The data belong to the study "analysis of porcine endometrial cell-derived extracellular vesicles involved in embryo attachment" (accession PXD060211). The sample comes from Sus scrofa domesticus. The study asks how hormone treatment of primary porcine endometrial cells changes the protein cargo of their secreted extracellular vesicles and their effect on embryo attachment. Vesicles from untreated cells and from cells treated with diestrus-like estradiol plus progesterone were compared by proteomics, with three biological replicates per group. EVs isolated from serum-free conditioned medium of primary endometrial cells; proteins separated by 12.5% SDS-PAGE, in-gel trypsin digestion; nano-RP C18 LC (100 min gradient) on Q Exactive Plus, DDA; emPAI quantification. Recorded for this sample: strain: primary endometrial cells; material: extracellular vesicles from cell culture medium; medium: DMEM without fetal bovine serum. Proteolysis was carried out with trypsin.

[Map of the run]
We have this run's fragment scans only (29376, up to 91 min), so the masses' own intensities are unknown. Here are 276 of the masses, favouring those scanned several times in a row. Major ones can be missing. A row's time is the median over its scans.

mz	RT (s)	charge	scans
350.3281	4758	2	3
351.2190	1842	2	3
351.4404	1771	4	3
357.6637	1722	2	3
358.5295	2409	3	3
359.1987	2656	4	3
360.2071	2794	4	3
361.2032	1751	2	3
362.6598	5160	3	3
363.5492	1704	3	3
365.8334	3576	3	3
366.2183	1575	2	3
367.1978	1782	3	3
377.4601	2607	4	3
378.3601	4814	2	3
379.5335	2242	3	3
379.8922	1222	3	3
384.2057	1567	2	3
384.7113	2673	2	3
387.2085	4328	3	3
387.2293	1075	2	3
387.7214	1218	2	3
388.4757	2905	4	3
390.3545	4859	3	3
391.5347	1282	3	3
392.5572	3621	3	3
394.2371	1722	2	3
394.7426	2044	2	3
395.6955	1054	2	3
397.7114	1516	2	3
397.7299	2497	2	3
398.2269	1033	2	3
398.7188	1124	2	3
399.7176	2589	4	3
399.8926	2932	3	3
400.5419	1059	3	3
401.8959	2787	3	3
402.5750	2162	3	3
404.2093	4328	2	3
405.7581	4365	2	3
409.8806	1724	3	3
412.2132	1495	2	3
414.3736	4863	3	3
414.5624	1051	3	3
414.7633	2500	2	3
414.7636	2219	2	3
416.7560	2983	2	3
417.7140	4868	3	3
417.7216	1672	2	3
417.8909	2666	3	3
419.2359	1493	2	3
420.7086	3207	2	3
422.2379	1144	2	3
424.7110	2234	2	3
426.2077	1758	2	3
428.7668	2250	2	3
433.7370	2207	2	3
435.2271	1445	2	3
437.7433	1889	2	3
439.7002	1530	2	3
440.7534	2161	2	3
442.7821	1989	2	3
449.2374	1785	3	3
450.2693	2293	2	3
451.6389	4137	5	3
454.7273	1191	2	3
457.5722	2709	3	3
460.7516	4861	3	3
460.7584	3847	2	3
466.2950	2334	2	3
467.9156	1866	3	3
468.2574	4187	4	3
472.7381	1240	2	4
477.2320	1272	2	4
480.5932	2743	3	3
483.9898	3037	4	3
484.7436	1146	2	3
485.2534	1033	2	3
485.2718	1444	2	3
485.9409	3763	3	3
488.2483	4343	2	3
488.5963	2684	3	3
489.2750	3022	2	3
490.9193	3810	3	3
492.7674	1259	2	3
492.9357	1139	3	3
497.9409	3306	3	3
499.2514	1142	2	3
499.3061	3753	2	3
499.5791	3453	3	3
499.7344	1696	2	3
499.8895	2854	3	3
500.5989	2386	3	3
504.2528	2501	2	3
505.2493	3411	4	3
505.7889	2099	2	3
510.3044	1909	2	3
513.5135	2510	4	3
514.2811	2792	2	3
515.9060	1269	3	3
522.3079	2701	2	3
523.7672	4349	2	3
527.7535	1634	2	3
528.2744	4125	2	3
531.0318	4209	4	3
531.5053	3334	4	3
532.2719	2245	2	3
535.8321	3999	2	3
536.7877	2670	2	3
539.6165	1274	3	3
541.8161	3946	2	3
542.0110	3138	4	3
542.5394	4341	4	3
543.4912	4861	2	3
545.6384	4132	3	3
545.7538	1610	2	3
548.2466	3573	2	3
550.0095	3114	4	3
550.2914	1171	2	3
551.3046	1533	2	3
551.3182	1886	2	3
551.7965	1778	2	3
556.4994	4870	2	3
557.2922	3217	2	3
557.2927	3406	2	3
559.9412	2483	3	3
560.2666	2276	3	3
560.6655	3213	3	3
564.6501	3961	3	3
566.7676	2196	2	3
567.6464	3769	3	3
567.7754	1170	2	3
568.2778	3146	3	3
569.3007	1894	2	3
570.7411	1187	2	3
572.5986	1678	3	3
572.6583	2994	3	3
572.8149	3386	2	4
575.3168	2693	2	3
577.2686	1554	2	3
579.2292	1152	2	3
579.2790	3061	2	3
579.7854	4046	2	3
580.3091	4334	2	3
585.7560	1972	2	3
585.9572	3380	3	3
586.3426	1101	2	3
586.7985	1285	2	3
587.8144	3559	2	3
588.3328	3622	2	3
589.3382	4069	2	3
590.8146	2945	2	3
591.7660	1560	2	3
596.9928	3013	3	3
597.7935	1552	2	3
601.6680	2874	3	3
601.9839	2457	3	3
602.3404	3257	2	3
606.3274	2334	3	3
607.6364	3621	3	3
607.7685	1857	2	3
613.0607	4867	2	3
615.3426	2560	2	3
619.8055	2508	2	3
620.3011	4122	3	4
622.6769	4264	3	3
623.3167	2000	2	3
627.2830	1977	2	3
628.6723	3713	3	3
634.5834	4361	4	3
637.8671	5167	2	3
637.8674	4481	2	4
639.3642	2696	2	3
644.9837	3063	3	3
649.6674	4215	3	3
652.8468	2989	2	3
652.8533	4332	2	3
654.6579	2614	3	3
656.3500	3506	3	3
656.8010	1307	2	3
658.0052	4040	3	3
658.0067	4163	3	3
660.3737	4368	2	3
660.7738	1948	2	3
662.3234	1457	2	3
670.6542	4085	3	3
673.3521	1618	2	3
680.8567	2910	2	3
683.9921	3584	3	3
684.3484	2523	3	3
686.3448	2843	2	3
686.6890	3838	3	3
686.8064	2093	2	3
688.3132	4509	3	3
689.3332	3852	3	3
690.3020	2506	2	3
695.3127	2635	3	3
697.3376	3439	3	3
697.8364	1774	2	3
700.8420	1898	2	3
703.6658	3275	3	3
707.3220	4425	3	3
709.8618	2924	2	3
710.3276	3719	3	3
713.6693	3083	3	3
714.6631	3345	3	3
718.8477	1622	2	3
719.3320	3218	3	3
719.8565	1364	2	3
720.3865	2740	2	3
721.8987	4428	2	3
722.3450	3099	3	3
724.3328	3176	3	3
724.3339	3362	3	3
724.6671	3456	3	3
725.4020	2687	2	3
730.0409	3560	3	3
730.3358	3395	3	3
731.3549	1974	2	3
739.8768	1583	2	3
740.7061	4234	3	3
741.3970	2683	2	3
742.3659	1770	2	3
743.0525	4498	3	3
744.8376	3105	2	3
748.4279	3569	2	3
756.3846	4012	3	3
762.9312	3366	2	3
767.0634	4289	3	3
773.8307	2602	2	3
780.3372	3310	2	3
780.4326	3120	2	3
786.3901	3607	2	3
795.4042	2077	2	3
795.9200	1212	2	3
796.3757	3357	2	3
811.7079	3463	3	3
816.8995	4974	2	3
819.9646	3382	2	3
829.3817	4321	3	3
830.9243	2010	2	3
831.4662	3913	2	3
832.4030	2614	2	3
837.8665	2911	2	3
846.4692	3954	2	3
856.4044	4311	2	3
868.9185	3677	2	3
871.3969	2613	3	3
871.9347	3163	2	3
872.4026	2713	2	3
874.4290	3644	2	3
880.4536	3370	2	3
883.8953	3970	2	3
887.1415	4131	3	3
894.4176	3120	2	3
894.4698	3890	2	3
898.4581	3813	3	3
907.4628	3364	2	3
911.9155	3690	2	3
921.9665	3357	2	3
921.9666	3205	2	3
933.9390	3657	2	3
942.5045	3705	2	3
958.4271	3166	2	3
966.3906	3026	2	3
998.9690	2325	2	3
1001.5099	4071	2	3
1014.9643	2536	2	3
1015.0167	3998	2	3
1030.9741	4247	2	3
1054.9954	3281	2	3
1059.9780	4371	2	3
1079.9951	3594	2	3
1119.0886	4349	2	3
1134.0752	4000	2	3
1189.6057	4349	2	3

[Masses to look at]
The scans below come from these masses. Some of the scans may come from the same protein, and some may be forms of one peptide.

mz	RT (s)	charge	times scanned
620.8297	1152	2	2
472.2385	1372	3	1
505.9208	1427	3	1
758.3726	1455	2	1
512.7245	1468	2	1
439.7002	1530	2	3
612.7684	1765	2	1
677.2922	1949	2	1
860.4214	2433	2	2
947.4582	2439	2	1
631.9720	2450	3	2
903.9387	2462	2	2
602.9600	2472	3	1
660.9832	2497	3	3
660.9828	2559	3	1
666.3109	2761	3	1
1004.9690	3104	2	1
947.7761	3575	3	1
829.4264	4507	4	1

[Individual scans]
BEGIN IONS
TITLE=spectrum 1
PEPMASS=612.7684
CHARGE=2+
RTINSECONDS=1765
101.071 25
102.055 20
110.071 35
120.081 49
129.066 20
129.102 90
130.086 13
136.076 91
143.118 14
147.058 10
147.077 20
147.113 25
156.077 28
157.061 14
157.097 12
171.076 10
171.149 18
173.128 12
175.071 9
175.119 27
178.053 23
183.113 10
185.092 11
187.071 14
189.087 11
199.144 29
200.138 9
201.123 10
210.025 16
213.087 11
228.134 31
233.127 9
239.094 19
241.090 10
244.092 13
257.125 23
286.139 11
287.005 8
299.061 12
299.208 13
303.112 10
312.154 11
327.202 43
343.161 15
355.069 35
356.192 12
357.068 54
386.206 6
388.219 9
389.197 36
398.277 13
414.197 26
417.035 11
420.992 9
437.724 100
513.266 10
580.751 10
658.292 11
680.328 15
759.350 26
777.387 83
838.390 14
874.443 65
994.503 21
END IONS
ID: SSSGFTC[+71.0371]QVTH
Confidence: 85%
Next best: none
Identified fragments: 156.077 y1; 257.125 y2; 356.192 y3; 658.292 y5; 759.350 y6; 175.071 b2; 157.061 b2-H2O; 244.092 b3-H2O; 147.077 a2; 101.071 Imm-Q; 110.071 Imm-H; 120.081 Imm-F

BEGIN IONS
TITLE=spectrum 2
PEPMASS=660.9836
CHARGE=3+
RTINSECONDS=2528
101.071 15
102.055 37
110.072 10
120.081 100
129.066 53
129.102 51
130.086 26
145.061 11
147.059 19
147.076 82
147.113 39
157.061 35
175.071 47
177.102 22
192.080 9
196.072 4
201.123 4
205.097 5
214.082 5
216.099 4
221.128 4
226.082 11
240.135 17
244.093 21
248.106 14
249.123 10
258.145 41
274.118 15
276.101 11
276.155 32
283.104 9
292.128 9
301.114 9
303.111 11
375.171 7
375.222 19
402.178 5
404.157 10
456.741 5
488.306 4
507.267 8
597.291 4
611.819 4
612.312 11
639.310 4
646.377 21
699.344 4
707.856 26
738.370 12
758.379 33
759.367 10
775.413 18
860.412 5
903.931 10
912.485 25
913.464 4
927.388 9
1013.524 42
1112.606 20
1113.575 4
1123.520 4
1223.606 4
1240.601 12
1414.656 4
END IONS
Relative to scan 1, the neutral mass is about 756.41 Da heavier. Recurring here: scan 1's b2. Moved by the same mass: that scan's y1 to 912.485 (y8 here), y2 to 1013.524 (y9 here), y3 to 1112.606 (y10 here).
ID: SSSGFTC[+71.0371]QVTHEGTIVEK
Confidence: 90%
Next best: none
Identified fragments: 147.113 y1; 276.155 y2; 375.222 y3; 488.306 y4; 646.377 y6; 775.413 y7; 912.485 y8; 456.741 y8^2+; 1013.524 y9; 507.267 y9^2+; 1112.606 y10; 707.856 y12^2+; 758.379 y13^2+; 860.412 y15^2+; 903.931 y16^2+; 175.071 b2; 129.102 y1-H2O; 130.086 y1-NH3; 258.145 y2-H2O; 1223.606 y11-NH3; 611.819 y11-H2O^2+; 612.312 y11-NH3^2+; 699.344 y12-NH3^2+; 157.061 b2-H2O; 244.093 b3-H2O; 301.114 b4-H2O; 147.076 a2; 145.061 int SG; 177.102 int GF-CO; 201.123 int VT; 205.097 int GF; 221.128 int FT-CO; 248.106 int TC[+71.0371]-CO; 249.123 int FT; 274.118 int SGF-H2O; 276.101 int TC[+71.0371]; 292.128 int SGF; 303.111 int C[+71.0371]Q; 402.178 int C[+71.0371]QV; 404.157 int TC[+71.0371]Q; 101.071 Imm-Q; 102.055 Imm-E; 110.072 Imm-H; 120.081 Imm-F

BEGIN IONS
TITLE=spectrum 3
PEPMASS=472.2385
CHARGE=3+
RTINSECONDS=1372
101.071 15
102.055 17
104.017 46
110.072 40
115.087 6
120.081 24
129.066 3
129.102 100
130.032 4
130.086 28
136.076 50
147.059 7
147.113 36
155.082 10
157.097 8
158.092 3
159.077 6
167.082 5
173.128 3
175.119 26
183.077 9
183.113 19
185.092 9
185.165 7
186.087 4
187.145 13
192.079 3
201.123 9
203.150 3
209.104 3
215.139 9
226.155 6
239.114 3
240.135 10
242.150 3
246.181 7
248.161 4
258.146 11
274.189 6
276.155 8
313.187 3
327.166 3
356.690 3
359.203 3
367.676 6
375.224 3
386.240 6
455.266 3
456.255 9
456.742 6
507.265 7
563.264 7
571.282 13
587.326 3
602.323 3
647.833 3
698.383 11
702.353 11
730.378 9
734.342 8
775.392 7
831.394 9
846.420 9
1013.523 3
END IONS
Compared with scan 2, the neutral mass is about 566.24 Da lighter. Recurring here: scan 2's y1, y2, y3, y8^2+, y9 and y9^2+.
ID: C[+71.0371]QVTHEGTIVEK
Confidence: 70%
Next best: none
Identified fragments: 147.113 y1; 276.155 y2; 375.224 y3; 456.742 y8^2+; 1013.523 y9; 507.265 y9^2+; 129.102 y1-H2O; 130.086 y1-NH3; 258.146 y2-H2O; 147.059 a1; 101.071 Imm-Q; 102.055 Imm-E; 110.072 Imm-H

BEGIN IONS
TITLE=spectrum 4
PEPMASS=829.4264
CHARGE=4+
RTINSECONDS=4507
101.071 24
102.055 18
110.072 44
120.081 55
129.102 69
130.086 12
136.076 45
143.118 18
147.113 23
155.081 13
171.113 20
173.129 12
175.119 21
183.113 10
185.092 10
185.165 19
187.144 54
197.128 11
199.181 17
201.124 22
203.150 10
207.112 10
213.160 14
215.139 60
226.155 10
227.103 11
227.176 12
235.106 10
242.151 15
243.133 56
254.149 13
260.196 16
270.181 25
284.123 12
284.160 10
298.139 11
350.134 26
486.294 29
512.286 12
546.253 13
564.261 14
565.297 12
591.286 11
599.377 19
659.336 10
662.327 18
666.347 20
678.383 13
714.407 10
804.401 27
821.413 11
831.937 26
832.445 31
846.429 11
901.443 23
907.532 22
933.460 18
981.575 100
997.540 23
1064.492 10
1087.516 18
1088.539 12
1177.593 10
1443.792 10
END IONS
ID: IELQPSHSAM[Oxidation]ALVEEPPKVEDPWDLPELK picked at isotope +1
Confidence: 70%
Next best: IELQPSH[Oxidation]SAMALVEEPPKVEDPWDLPELK picked at isotope +1 - 10%; IELQP[Oxidation]SHSAMALVEEPPKVEDPWDLPELK picked at isotope +1 - 10%
The doubt is over which residue is modified.
Identified fragments for the leading candidate: 147.113 y1; 260.196 y2; 486.294 y4; 599.377 y5; 714.407 y6; 997.540 y8; 831.937 y14^2+; 243.133 b2; 591.286 b11^2+; 129.102 y1-H2O; 130.086 y1-NH3; 662.327 y11-NH3^2+; 215.139 a2; 666.347 int PPKVED; 101.071 Imm-Q; 102.055 Imm-E; 110.072 Imm-H; 832.445 y14^2+ 13C

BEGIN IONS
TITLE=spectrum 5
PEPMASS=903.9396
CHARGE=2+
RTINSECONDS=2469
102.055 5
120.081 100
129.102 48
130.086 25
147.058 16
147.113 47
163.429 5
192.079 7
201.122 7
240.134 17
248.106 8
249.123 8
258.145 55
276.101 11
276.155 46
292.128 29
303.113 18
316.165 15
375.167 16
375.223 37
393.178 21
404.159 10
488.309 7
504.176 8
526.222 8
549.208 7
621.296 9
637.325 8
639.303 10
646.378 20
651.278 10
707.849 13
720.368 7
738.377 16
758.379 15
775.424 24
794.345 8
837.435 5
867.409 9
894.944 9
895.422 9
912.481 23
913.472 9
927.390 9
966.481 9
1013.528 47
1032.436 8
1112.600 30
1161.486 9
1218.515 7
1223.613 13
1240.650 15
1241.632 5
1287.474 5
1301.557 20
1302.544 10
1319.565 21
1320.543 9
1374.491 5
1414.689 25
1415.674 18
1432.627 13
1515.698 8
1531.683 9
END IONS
Relative to scan 2, the neutral mass is about 174.06 Da lighter. Recurring here: that scan's y4, y6, y7, y8, y9, y10, y12^2+ and y13^2+.
ID: SGFTC[+71.0371]QVTHEGTIVEK
Confidence: 90%
Next best: none
Identified fragments: 147.113 y1; 276.155 y2; 375.223 y3; 488.309 y4; 646.378 y6; 775.424 y7; 912.481 y8; 1013.528 y9; 1112.600 y10; 1240.650 y11; 1414.689 y12; 707.849 y12^2+; 758.379 y13^2+; 292.128 b3; 393.178 b4; 794.345 b7; 1161.486 b10; 1218.515 b11; 1319.565 b12; 1432.627 b13; 129.102 y1-H2O; 130.086 y1-NH3; 258.145 y2-H2O; 1223.613 y11-NH3; 375.167 b4-H2O; 549.208 b5-H2O; 1301.557 b12-H2O; 1302.544 b12-NH3; 651.278 b12-H2O^2+; 894.944 precursor-H2O^2+; 895.422 precursor-NH3^2+; 201.122 int VT; 248.106 int TC[+71.0371]-CO; 249.123 int FT; 276.101 int TC[+71.0371]; 303.113 int C[+71.0371]Q; 404.159 int TC[+71.0371]Q; 102.055 Imm-E; 120.081 Imm-F

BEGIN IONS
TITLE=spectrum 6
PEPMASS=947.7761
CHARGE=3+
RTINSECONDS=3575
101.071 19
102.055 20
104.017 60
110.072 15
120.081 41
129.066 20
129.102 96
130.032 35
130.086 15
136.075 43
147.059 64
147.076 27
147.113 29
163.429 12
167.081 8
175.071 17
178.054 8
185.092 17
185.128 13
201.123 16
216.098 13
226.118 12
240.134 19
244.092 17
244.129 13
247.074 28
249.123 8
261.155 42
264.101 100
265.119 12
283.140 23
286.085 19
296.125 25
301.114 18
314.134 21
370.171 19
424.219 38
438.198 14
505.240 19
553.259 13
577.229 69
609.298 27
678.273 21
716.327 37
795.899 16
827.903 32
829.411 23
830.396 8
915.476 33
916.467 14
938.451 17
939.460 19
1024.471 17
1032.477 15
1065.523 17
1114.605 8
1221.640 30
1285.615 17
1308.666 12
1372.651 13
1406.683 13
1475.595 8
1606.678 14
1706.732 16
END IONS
ID: SSSGFTC[+71.0371]QVTHEGTIVEKTVTPSEC[+71.0371]A picked at isotope +1
Confidence: 60%
Next best: none
Identified fragments: 264.101 y2; 577.229 y5; 678.273 y6; 175.071 b2; 244.092 b3-H2O; 301.114 b4-H2O; 147.076 a2; 296.125 int PSE-H2O; 314.134 int PSE; 101.071 Imm-Q; 102.055 Imm-E; 110.072 Imm-H; 120.081 Imm-F

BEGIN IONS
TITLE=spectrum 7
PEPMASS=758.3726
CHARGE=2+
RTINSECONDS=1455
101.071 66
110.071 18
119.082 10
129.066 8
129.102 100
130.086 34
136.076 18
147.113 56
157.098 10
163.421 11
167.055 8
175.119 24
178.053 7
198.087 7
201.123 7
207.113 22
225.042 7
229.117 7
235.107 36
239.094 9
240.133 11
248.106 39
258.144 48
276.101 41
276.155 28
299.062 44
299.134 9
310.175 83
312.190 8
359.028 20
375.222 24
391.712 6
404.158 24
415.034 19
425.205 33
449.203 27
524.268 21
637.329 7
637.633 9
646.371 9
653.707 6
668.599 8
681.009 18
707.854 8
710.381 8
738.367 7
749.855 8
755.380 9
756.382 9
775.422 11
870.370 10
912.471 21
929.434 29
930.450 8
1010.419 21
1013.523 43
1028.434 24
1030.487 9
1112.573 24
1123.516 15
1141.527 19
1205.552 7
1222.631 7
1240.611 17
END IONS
Against scan 5, the neutral mass is about 291.13 Da lighter. Shared peaks include that scan's y1, y2, y3, y6, y7, y8, y9 and y12^2+. Moved by the same mass: that scan's b10 to 870.370 (b7 here), b12 to 1028.434 (b9 here).
ID: TC[+71.0371]QVTHEGTIVEK
Confidence: 90%
Next best: none
Identified fragments: 147.113 y1; 276.155 y2; 375.222 y3; 646.371 y6; 775.422 y7; 912.471 y8; 1013.523 y9; 1112.573 y10; 707.854 y12^2+; 276.101 b2; 404.158 b3; 870.370 b7; 1028.434 b9; 1141.527 b10; 1240.611 b11; 129.102 y1-H2O; 130.086 y1-NH3; 258.144 y2-H2O; 1222.631 y11-H2O; 1010.419 b9-H2O; 1123.516 b10-H2O; 248.106 a2; 749.855 precursor-NH3^2+; 201.123 int VT; 229.117 int VE; 101.071 Imm-Q; 110.071 Imm-H

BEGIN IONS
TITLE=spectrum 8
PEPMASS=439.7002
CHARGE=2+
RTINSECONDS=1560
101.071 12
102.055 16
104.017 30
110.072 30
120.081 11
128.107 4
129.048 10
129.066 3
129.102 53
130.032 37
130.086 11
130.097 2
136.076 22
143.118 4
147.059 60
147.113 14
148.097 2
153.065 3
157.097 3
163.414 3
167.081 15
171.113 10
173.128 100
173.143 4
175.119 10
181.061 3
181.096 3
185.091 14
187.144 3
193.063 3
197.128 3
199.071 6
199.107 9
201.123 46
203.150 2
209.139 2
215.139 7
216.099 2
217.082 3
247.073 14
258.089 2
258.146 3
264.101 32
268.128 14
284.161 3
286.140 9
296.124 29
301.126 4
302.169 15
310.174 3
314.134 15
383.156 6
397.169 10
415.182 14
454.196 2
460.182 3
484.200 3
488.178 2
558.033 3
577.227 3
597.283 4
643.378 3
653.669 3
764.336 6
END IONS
ID: TVTPSEC[+71.0371]A
Confidence: 85%
Next best: none
Identified fragments: 264.101 y2; 577.227 y5; 201.123 b2; 302.169 b3; 284.161 b3-H2O; 597.283 b6-H2O; 173.128 a2; 268.128 int TPS-H2O; 286.140 int TPS; 296.124 int PSE-H2O; 314.134 int PSE; 415.182 int TPSE; 488.178 int PSEC[+71.0371]; 102.055 Imm-E

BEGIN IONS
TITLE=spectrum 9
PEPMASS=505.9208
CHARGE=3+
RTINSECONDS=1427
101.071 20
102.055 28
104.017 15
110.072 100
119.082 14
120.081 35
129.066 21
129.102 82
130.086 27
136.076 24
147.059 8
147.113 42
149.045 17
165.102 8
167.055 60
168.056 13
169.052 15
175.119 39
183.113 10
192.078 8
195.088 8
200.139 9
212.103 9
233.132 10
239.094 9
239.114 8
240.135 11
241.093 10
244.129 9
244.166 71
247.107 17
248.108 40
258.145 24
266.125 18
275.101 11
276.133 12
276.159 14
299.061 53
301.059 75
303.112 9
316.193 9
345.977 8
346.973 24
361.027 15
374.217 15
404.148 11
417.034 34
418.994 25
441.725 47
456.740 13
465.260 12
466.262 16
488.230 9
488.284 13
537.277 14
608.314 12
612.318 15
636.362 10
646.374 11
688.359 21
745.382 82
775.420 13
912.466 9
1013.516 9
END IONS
The same neutral mass as scan 7, at another charge and at about the same time. Recurring here: scan 7's y1, y2, y6, y7, y8 and y9.
ID: TC[+71.0371]QVTHEGTIVEK
Confidence: 90%
Next best: none
Identified fragments: 147.113 y1; 276.159 y2; 646.374 y6; 775.420 y7; 912.466 y8; 456.740 y8^2+; 1013.516 y9; 129.102 y1-H2O; 130.086 y1-NH3; 258.145 y2-H2O; 612.318 y11-NH3^2+; 248.108 a2; 101.071 Imm-Q; 102.055 Imm-E; 110.072 Imm-H

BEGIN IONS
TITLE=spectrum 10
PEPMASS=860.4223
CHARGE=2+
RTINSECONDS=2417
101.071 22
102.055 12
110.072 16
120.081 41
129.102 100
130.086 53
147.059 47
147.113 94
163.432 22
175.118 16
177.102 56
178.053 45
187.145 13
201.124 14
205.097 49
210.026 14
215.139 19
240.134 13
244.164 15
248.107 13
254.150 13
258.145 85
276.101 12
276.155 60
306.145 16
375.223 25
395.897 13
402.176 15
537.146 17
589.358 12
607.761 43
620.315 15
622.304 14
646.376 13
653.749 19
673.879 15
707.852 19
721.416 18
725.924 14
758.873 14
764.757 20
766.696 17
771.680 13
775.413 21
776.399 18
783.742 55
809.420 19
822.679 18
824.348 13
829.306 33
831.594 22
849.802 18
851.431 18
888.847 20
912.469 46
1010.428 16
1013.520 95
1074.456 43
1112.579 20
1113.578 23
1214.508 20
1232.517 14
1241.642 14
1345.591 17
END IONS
Relative to scan 5, this peptide measures about 87.03 Da lighter. Shared peaks include that scan's y2, y3, y6, y7, y8, y9, y10 and y12^2+. Shifted by that mass: scan 5's b3 to 205.097 (b2 here), b4 to 306.145 (b3 here), b10 to 1074.456 (b9 here), b12 to 1232.517 (b11 here).
ID: GFTC[+71.0371]QVTHEGTIVEK
Confidence: 90%
Next best: none
Identified fragments: 147.113 y1; 276.155 y2; 375.223 y3; 589.358 y5; 646.376 y6; 775.413 y7; 912.469 y8; 1013.520 y9; 1112.579 y10; 707.852 y12^2+; 205.097 b2; 306.145 b3; 1074.456 b9; 1232.517 b11; 129.102 y1-H2O; 130.086 y1-NH3; 258.145 y2-H2O; 1214.508 b11-H2O; 607.761 b11-H2O^2+; 177.102 a2; 851.431 precursor-H2O^2+; 187.145 int TI-CO; 201.124 int VT; 215.139 int TI; 248.107 int TC[+71.0371]-CO; 276.101 int TC[+71.0371]; 402.176 int C[+71.0371]QV; 101.071 Imm-Q; 102.055 Imm-E; 110.072 Imm-H; 120.081 Imm-F; 1113.578 y10 13C

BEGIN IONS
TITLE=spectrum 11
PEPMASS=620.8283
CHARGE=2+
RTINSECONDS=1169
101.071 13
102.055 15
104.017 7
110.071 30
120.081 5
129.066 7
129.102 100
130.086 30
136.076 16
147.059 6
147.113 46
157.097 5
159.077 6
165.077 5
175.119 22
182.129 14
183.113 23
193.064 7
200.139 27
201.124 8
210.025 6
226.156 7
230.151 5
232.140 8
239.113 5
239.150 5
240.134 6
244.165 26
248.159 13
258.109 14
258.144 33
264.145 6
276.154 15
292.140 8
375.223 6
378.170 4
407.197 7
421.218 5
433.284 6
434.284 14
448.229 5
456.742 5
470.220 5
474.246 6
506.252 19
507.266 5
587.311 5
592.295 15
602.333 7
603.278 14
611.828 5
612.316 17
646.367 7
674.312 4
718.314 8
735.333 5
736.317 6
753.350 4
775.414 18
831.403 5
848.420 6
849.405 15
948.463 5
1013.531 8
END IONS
Against scan 7, this peptide measures about 275.09 Da lighter. Recurring here: scan 7's y1, y2, y3, y6, y7 and y9. Shifted by that mass: scan 7's b9 to 753.350 (b7 here).
ID: QVTHEGTIVEK
Confidence: 99%
Next best: none
Identified fragments: 147.113 y1; 276.154 y2; 375.223 y3; 646.367 y6; 775.414 y7; 456.742 y8^2+; 1013.531 y9; 507.266 y9^2+; 753.350 b7; 129.102 y1-H2O; 130.086 y1-NH3; 258.144 y2-H2O; 448.229 b4-H2O; 735.333 b7-H2O; 736.317 b7-NH3; 848.420 b8-H2O; 849.405 b8-NH3; 474.246 b9-H2O^2+; 101.071 a1; 200.139 a2; 611.828 precursor-H2O^2+; 612.316 precursor-NH3^2+; 159.077 int GT; 183.113 int VT-H2O; 201.124 int VT; 239.113 int TH; 102.055 Imm-E; 110.071 Imm-H

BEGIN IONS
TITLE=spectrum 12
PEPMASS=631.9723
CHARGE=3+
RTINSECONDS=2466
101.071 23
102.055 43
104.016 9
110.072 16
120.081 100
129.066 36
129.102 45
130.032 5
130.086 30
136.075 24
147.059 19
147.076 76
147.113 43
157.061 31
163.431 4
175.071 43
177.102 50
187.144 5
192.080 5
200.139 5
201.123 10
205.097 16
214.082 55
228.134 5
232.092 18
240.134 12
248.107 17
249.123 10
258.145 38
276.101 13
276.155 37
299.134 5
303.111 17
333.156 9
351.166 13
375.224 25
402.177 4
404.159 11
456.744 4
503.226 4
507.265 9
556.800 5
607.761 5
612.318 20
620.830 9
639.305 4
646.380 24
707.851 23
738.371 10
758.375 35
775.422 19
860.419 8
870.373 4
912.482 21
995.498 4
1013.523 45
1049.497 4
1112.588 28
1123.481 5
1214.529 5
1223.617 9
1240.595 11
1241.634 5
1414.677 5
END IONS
Relative to scan 5, the neutral mass is about 87.03 Da heavier. Recurring here: scan 5's y3, y6, y7, y8, y9, y10, y12^2+ and y13^2+.
ID: SSGFTC[+71.0371]QVTHEGTIVEK
Confidence: 90%
Next best: none
Identified fragments: 147.113 y1; 276.155 y2; 375.224 y3; 646.380 y6; 775.422 y7; 912.482 y8; 456.744 y8^2+; 1013.523 y9; 507.265 y9^2+; 1112.588 y10; 556.800 y10^2+; 620.830 y11^2+; 707.851 y12^2+; 758.375 y13^2+; 860.419 y15^2+; 175.071 b2; 232.092 b3; 129.102 y1-H2O; 130.086 y1-NH3; 258.145 y2-H2O; 1223.617 y11-NH3; 612.318 y11-NH3^2+; 157.061 b2-H2O; 214.082 b3-H2O; 147.076 a2; 177.102 int GF-CO; 200.139 int QV-CO; 201.123 int VT; 205.097 int GF; 228.134 int QV; 248.107 int TC[+71.0371]-CO; 249.123 int FT; 276.101 int TC[+71.0371]; 303.111 int C[+71.0371]Q; 402.177 int C[+71.0371]QV; 404.159 int TC[+71.0371]Q; 503.226 int TC[+71.0371]QV; 101.071 Imm-Q; 102.055 Imm-E; 110.072 Imm-H; 120.081 Imm-F

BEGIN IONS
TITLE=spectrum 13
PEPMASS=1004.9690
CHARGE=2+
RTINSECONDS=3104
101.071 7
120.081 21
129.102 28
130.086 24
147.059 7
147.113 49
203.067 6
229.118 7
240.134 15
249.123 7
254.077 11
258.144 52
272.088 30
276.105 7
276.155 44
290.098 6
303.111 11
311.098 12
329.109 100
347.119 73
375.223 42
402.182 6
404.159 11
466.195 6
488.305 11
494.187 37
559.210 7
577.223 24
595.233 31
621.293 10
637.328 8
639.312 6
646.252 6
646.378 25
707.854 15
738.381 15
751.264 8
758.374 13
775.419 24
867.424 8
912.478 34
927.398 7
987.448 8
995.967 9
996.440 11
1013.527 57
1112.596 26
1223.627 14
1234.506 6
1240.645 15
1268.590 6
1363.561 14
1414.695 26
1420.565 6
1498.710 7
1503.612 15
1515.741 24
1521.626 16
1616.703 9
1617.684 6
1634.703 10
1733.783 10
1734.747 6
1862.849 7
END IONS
ID: [+27.9949]-SSSGFTC[+71.0371]QVTHEGTIVEK
Confidence: 35%
Next best: none
Identified fragments: 147.113 y1; 276.155 y2; 375.223 y3; 488.305 y4; 646.378 y6; 775.419 y7; 912.478 y8; 1013.527 y9; 1112.596 y10; 1240.645 y11; 1414.695 y12; 707.854 y12^2+; 1515.741 y13; 758.374 y13^2+; 203.067 b2; 290.098 b3; 347.119 b4; 494.187 b5; 595.233 b6; 1234.506 b11; 1363.561 b12; 1420.565 b13; 1521.626 b14; 1634.703 b15; 1733.783 b16; 1862.849 b17; 129.102 y1-H2O; 130.086 y1-NH3; 258.144 y2-H2O; 1223.627 y11-NH3; 1498.710 y13-NH3; 272.088 b3-H2O; 329.109 b4-H2O; 577.223 b6-H2O; 751.264 b7-H2O; 1503.612 b14-H2O; 1616.703 b15-H2O; 1617.684 b15-NH3; 466.195 a5; 995.967 precursor-H2O^2+; 996.440 precursor-NH3^2+; 229.118 int VE; 249.123 int FT; 303.111 int C[+71.0371]Q; 402.182 int C[+71.0371]QV; 404.159 int TC[+71.0371]Q; 101.071 Imm-Q; 120.081 Imm-F

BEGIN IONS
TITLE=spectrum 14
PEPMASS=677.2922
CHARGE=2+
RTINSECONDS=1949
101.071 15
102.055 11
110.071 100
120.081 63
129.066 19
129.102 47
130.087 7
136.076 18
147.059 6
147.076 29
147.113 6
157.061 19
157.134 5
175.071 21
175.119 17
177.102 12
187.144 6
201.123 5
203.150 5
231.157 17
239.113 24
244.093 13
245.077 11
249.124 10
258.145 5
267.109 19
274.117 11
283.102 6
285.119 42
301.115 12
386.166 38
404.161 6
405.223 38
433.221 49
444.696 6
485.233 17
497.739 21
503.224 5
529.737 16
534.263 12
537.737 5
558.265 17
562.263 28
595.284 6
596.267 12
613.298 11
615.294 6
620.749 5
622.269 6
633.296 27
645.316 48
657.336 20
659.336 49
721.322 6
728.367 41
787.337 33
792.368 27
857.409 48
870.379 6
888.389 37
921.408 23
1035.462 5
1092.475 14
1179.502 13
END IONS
Against scan 1, the neutral mass is about 129.05 Da heavier. Shared peaks include scan 1's b2. Shifted by that mass: scan 1's y1 to 285.119 (y2 here), y2 to 386.166 (y3 here), y3 to 485.233 (y4 here), y5 to 787.337 (y6 here), y6 to 888.389 (y7 here).
ID: SSSGFTC[+71.0371]QVTHE
Confidence: 90%
Next best: none
Identified fragments: 285.119 y2; 386.166 y3; 485.233 y4; 613.298 y5; 787.337 y6; 888.389 y7; 444.696 y7^2+; 1035.462 y8; 1092.475 y9; 1179.502 y10; 175.071 b2; 267.109 y2-H2O; 595.284 y5-H2O; 596.267 y5-NH3; 870.379 y7-H2O; 537.737 y9-H2O^2+; 157.061 b2-H2O; 244.093 b3-H2O; 301.115 b4-H2O; 147.076 a2; 201.123 int VT; 239.113 int TH; 249.124 int FT; 404.161 int TC[+71.0371]Q; 503.224 int TC[+71.0371]QV; 101.071 Imm-Q; 102.055 Imm-E; 110.071 Imm-H; 120.081 Imm-F

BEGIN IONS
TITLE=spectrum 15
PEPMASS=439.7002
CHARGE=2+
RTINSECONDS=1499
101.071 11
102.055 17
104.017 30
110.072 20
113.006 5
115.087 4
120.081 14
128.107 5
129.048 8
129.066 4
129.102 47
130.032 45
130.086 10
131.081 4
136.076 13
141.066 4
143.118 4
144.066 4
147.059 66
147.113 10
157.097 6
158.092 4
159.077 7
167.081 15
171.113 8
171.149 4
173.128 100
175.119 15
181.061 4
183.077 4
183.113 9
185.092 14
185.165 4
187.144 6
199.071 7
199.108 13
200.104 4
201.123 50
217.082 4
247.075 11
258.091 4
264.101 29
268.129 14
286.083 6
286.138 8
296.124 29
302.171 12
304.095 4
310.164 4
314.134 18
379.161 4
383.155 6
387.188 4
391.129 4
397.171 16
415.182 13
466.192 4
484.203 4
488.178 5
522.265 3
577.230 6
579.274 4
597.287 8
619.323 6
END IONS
Same precursor as scan 8. Shared peaks include scan 8's b2, b3, y2 and y5.
ID: TVTPSEC[+71.0371]A
Confidence: 90%
Next best: none
Identified fragments: 264.101 y2; 577.230 y5; 201.123 b2; 302.171 b3; 183.113 b2-H2O; 597.287 b6-H2O; 173.128 a2; 268.129 int TPS-H2O; 286.138 int TPS; 296.124 int PSE-H2O; 314.134 int PSE; 391.129 int SEC[+71.0371]; 415.182 int TPSE; 488.178 int PSEC[+71.0371]; 102.055 Imm-E

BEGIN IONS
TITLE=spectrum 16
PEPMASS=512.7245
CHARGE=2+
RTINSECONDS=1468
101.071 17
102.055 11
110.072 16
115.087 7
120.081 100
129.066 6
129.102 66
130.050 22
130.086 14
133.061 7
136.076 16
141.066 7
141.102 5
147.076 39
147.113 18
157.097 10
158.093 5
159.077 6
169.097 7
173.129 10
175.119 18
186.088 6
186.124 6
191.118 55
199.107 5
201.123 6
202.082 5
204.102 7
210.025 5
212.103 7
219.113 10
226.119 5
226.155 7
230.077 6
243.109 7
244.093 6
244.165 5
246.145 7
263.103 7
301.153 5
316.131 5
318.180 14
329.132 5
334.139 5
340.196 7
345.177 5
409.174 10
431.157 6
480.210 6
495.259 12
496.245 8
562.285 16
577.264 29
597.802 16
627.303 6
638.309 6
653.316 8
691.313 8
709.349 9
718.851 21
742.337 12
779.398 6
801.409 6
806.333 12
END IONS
ID: AFDNPAM[Oxidation]DK
Confidence: 99%
Next best: none
Identified fragments: 147.113 y1; 409.174 y3; 480.210 y4; 577.264 y5; 691.313 y6; 806.333 y7; 219.113 b2; 334.139 b3; 129.102 y1-H2O; 130.086 y1-NH3; 345.177 y3-CH4SO; 742.337 y7-CH4SO; 316.131 b3-H2O; 431.157 b4-NH3; 191.118 a2; 120.081 Imm-F

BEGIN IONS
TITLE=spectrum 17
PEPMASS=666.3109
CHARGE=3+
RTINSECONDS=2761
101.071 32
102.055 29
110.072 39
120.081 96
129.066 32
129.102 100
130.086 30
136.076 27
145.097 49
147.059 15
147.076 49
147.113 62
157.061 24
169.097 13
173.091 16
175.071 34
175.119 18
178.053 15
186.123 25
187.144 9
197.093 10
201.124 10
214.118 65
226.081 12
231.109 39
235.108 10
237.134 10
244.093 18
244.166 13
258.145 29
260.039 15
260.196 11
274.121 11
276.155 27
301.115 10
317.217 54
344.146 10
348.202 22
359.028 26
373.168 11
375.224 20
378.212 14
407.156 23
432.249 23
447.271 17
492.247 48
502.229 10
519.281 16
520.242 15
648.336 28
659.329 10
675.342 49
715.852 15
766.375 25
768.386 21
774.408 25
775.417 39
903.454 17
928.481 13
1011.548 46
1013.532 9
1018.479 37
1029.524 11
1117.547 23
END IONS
ID: SSSGFTC[+71.0371]QVTH[+15.9949]EGTIVEK
Confidence: 40%
Next best: none
Identified fragments: 147.113 y1; 276.155 y2; 375.224 y3; 775.417 y7; 928.481 y8; 1029.524 y9; 715.852 y12^2+; 766.375 y13^2+; 175.071 b2; 129.102 y1-H2O; 130.086 y1-NH3; 258.145 y2-H2O; 157.061 b2-H2O; 244.093 b3-H2O; 301.115 b4-H2O; 147.076 a2; 101.071 Imm-Q; 102.055 Imm-E; 110.072 Imm-H; 120.081 Imm-F

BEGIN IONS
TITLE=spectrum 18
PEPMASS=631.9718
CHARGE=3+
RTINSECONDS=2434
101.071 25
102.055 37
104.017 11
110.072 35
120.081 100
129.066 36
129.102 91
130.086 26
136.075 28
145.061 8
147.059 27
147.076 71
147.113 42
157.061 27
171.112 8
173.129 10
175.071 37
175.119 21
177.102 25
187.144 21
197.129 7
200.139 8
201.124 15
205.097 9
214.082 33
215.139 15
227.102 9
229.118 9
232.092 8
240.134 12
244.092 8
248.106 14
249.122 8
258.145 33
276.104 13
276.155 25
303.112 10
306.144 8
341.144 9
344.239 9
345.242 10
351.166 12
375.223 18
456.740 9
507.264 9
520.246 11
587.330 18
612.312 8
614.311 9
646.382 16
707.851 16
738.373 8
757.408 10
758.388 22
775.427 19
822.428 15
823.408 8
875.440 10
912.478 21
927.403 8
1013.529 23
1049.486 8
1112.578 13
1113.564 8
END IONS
Same precursor as scan 12. Recurring here: that scan's y7, y8, y8^2+, y9, y9^2+, y10, y12^2+ and y13^2+.
ID: SSGFTC[+71.0371]QVTHEGTIVEK
Confidence: 90%
Next best: none
Identified fragments: 147.113 y1; 276.155 y2; 375.223 y3; 646.382 y6; 775.427 y7; 912.478 y8; 456.740 y8^2+; 1013.529 y9; 507.264 y9^2+; 1112.578 y10; 707.851 y12^2+; 758.388 y13^2+; 175.071 b2; 232.092 b3; 129.102 y1-H2O; 130.086 y1-NH3; 258.145 y2-H2O; 757.408 y7-H2O; 612.312 y11-NH3^2+; 823.408 y14-NH3^2+; 157.061 b2-H2O; 214.082 b3-H2O; 147.076 a2; 145.061 int SG; 173.129 int VT-CO; 177.102 int GF-CO; 187.144 int TI-CO; 197.129 int TI-H2O; 201.124 int VT; 205.097 int GF; 215.139 int TI; 229.118 int VE; 249.122 int FT; 303.112 int C[+71.0371]Q; 306.144 int GFT; 101.071 Imm-Q; 102.055 Imm-E; 110.072 Imm-H; 120.081 Imm-F

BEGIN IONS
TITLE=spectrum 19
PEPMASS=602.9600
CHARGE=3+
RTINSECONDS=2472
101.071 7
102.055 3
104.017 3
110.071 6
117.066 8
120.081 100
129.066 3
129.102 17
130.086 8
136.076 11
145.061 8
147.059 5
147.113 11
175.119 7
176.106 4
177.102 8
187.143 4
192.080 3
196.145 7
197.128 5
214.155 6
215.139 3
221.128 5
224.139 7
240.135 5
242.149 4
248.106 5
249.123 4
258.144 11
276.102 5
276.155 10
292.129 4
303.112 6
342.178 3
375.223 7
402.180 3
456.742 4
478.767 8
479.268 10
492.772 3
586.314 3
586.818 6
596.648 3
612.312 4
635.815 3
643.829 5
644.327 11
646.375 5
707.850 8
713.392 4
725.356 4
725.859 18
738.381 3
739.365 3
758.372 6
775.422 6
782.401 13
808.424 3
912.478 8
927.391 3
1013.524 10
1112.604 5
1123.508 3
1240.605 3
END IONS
The same neutral mass as scan 5, in a different charge state and at about the same time. Recurring here: that scan's y2, y3, y6, y7, y8, y9, y12^2+ and y13^2+.
ID: SGFTC[+71.0371]QVTHEGTIVEK
Confidence: 90%
Next best: none
Identified fragments: 147.113 y1; 276.155 y2; 375.223 y3; 646.375 y6; 775.422 y7; 912.478 y8; 456.742 y8^2+; 1013.524 y9; 707.850 y12^2+; 758.372 y13^2+; 145.061 b2; 292.129 b3; 129.102 y1-H2O; 130.086 y1-NH3; 258.144 y2-H2O; 612.312 y11-NH3^2+; 117.066 a2; 187.143 int TI-CO; 197.128 int TI-H2O; 215.139 int TI; 221.128 int FT-CO; 248.106 int TC[+71.0371]-CO; 249.123 int FT; 276.102 int TC[+71.0371]; 303.112 int C[+71.0371]Q; 402.180 int C[+71.0371]QV; 101.071 Imm-Q; 102.055 Imm-E; 110.071 Imm-H; 120.081 Imm-F

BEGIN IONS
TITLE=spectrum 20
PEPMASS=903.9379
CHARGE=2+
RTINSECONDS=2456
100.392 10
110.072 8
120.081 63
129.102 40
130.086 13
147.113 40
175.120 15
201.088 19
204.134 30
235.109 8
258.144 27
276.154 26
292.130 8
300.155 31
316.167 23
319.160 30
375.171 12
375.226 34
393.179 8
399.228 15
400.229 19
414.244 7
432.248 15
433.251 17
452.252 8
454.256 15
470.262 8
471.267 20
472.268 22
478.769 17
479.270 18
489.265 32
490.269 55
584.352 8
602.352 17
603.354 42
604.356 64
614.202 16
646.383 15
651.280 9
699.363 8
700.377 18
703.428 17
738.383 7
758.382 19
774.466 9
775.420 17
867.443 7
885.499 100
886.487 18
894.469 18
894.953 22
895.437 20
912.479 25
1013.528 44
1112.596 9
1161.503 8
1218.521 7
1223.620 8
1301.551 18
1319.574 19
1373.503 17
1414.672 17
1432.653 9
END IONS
Same neutral mass as scan 19, at another charge and at about the same time. Recurring here: scan 19's y1, y2, y3, y6, y7, y8, y9 and y13^2+.
ID: SGFTC[+71.0371]QVTHEGTIVEK
Confidence: 90%
Next best: none
Identified fragments: 147.113 y1; 276.154 y2; 375.226 y3; 646.383 y6; 775.420 y7; 912.479 y8; 1013.528 y9; 1112.596 y10; 758.382 y13^2+; 292.130 b3; 393.179 b4; 1161.503 b10; 1218.521 b11; 1319.574 b12; 1432.653 b13; 129.102 y1-H2O; 130.086 y1-NH3; 258.144 y2-H2O; 894.469 y8-H2O; 1223.620 y11-NH3; 375.171 b4-H2O; 1301.551 b12-H2O; 651.280 b12-H2O^2+; 110.072 Imm-H; 120.081 Imm-F

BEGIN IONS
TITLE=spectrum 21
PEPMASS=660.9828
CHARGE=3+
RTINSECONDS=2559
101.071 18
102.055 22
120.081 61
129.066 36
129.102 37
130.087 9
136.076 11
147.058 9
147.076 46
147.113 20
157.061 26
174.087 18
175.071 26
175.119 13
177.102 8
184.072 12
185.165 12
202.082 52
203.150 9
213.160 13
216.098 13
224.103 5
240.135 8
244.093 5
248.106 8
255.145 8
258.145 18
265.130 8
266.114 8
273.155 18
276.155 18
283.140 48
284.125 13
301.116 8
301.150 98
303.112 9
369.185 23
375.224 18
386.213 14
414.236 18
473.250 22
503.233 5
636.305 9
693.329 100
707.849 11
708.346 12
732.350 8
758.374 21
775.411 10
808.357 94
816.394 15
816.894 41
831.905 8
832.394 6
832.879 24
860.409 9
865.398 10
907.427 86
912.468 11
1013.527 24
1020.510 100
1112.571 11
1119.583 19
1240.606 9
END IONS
Same precursor as scan 2. Recurring here: that scan's y2, y3, y7, y8, y9, y12^2+, y13^2+ and y15^2+.
ID: SSSGFTC[+71.0371]QVTHEGTIVEK
Confidence: 90%
Next best: none
Identified fragments: 147.113 y1; 276.155 y2; 375.224 y3; 775.411 y7; 912.468 y8; 1013.527 y9; 707.849 y12^2+; 758.374 y13^2+; 831.905 y14^2+; 860.409 y15^2+; 175.071 b2; 129.102 y1-H2O; 130.087 y1-NH3; 258.145 y2-H2O; 157.061 b2-H2O; 244.093 b3-H2O; 301.116 b4-H2O; 147.076 a2; 101.071 Imm-Q; 102.055 Imm-E; 120.081 Imm-F; 708.346 y12^2+ 13C

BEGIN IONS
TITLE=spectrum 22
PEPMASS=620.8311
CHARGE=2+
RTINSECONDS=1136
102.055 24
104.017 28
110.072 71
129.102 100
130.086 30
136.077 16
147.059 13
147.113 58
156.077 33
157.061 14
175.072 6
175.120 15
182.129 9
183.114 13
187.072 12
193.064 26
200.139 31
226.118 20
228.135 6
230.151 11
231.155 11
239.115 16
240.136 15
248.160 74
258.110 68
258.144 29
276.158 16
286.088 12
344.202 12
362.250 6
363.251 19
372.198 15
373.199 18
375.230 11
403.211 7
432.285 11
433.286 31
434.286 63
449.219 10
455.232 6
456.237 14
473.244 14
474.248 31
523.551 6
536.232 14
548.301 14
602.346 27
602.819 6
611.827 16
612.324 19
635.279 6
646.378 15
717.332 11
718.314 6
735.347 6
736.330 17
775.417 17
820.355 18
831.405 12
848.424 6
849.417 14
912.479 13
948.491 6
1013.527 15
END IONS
The same precursor as scan 11. Shared peaks include scan 11's y1, y2, y3, y6, y7 and y9.
ID: QVTHEGTIVEK
Confidence: 99%
Next best: none
Identified fragments: 147.113 y1; 276.158 y2; 375.230 y3; 646.378 y6; 775.417 y7; 912.479 y8; 1013.527 y9; 228.135 b2; 129.102 y1-H2O; 130.086 y1-NH3; 258.144 y2-H2O; 449.219 b4-NH3; 635.279 b6-NH3; 735.347 b7-H2O; 736.330 b7-NH3; 848.424 b8-H2O; 849.417 b8-NH3; 948.491 b9-NH3; 474.248 b9-H2O^2+; 200.139 a2; 611.827 precursor-H2O^2+; 612.324 precursor-NH3^2+; 102.055 Imm-E; 110.072 Imm-H

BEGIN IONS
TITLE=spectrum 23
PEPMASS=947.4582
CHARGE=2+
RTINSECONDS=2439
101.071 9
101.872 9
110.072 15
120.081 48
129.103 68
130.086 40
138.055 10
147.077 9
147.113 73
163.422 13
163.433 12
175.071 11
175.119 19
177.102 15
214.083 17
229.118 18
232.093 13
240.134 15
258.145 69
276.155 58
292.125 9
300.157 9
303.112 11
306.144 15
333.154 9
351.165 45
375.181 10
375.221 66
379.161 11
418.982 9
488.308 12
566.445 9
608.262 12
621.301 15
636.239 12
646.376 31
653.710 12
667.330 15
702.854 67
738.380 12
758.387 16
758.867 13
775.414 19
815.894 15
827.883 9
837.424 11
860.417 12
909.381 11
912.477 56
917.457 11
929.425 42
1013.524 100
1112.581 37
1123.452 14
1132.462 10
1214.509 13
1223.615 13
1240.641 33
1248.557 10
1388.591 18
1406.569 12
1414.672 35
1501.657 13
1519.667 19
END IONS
The same neutral mass as scan 12, in a different charge state and at about the same time. Recurring here: that scan's y3, y6, y7, y8, y9, y10, y13^2+ and y15^2+.
ID: SSGFTC[+71.0371]QVTHEGTIVEK
Confidence: 90%
Next best: none
Identified fragments: 147.113 y1; 276.155 y2; 375.221 y3; 488.308 y4; 646.376 y6; 775.414 y7; 912.477 y8; 1013.524 y9; 1112.581 y10; 1240.641 y11; 758.387 y13^2+; 860.417 y15^2+; 175.071 b2; 232.093 b3; 379.161 b4; 1519.667 b14; 129.103 y1-H2O; 130.086 y1-NH3; 258.145 y2-H2O; 1223.615 y11-NH3; 214.083 b3-H2O; 636.239 b6-H2O; 1388.591 b13-H2O; 1501.657 b14-H2O; 147.077 a2; 351.165 a4; 229.118 int VE; 303.112 int C[+71.0371]Q; 306.144 int GFT; 101.071 Imm-Q; 110.072 Imm-H; 120.081 Imm-F

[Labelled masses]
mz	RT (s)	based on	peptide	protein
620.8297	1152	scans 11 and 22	QVTHEGTIVEK	Ig lambda chain C region (P01846)
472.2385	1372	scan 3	C[+71.0371]QVTHEGTIVEK (uncertain)	Ig lambda chain C region (P01846), if the peptide is right
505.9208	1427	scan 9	TC[+71.0371]QVTHEGTIVEK	Ig lambda chain C region (P01846)
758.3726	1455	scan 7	TC[+71.0371]QVTHEGTIVEK	Ig lambda chain C region (P01846)
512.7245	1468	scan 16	AFDNPAM[Oxidation]DK	SLC34A2
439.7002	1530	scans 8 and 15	TVTPSEC[+71.0371]A	Ig lambda chain C region (P01846)
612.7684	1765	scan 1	SSSGFTC[+71.0371]QVTH	Ig lambda chain C region (P01846)
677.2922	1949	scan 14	SSSGFTC[+71.0371]QVTHE	Ig lambda chain C region (P01846)
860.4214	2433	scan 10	GFTC[+71.0371]QVTHEGTIVEK	Ig lambda chain C region (P01846)
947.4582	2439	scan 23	SSGFTC[+71.0371]QVTHEGTIVEK	Ig lambda chain C region (P01846)
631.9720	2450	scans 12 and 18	SSGFTC[+71.0371]QVTHEGTIVEK	Ig lambda chain C region (P01846)
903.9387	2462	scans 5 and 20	SGFTC[+71.0371]QVTHEGTIVEK	Ig lambda chain C region (P01846)
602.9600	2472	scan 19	SGFTC[+71.0371]QVTHEGTIVEK	Ig lambda chain C region (P01846)
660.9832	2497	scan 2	SSSGFTC[+71.0371]QVTHEGTIVEK	Ig lambda chain C region (P01846)
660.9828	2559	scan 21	SSSGFTC[+71.0371]QVTHEGTIVEK	Ig lambda chain C region (P01846)
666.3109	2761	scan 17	SSSGFTC[+71.0371]QVTH[+15.9949]EGTIVEK (only a guess)	Ig lambda chain C region (P01846), if the peptide is right
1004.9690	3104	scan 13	[+27.9949]-SSSGFTC[+71.0371]QVTHEGTIVEK (only a guess)	Ig lambda chain C region (P01846), if the peptide is right
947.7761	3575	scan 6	SSSGFTC[+71.0371]QVTHEGTIVEKTVTPSEC[+71.0371]A picked at isotope +1 (uncertain)	Ig lambda chain C region (P01846), if the peptide is right
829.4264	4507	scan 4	IELQPSHSAM[Oxidation]ALVEEPPKVEDPWDLPELK picked at isotope +1 (site uncertain)	SLC34A2

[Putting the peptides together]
- Scans 1, 2, 5, 7, 8, 9, 10, 11, 12, 14, 15, 18, 19, 20, 21, 22 and 23: 9 peptides of Ig lambda chain C region (P01846). These scans cover residues 80-105 of its 105 residues. Scans 3, 6, 13 and 17 may belong here too.
- Scans 4 and 16: 2 peptides of Sodium-dependent phosphate transport protein 2B (SLC34A2, F1S5A6). These scans cover residues 36-64 and 645-653 of its 671 residues.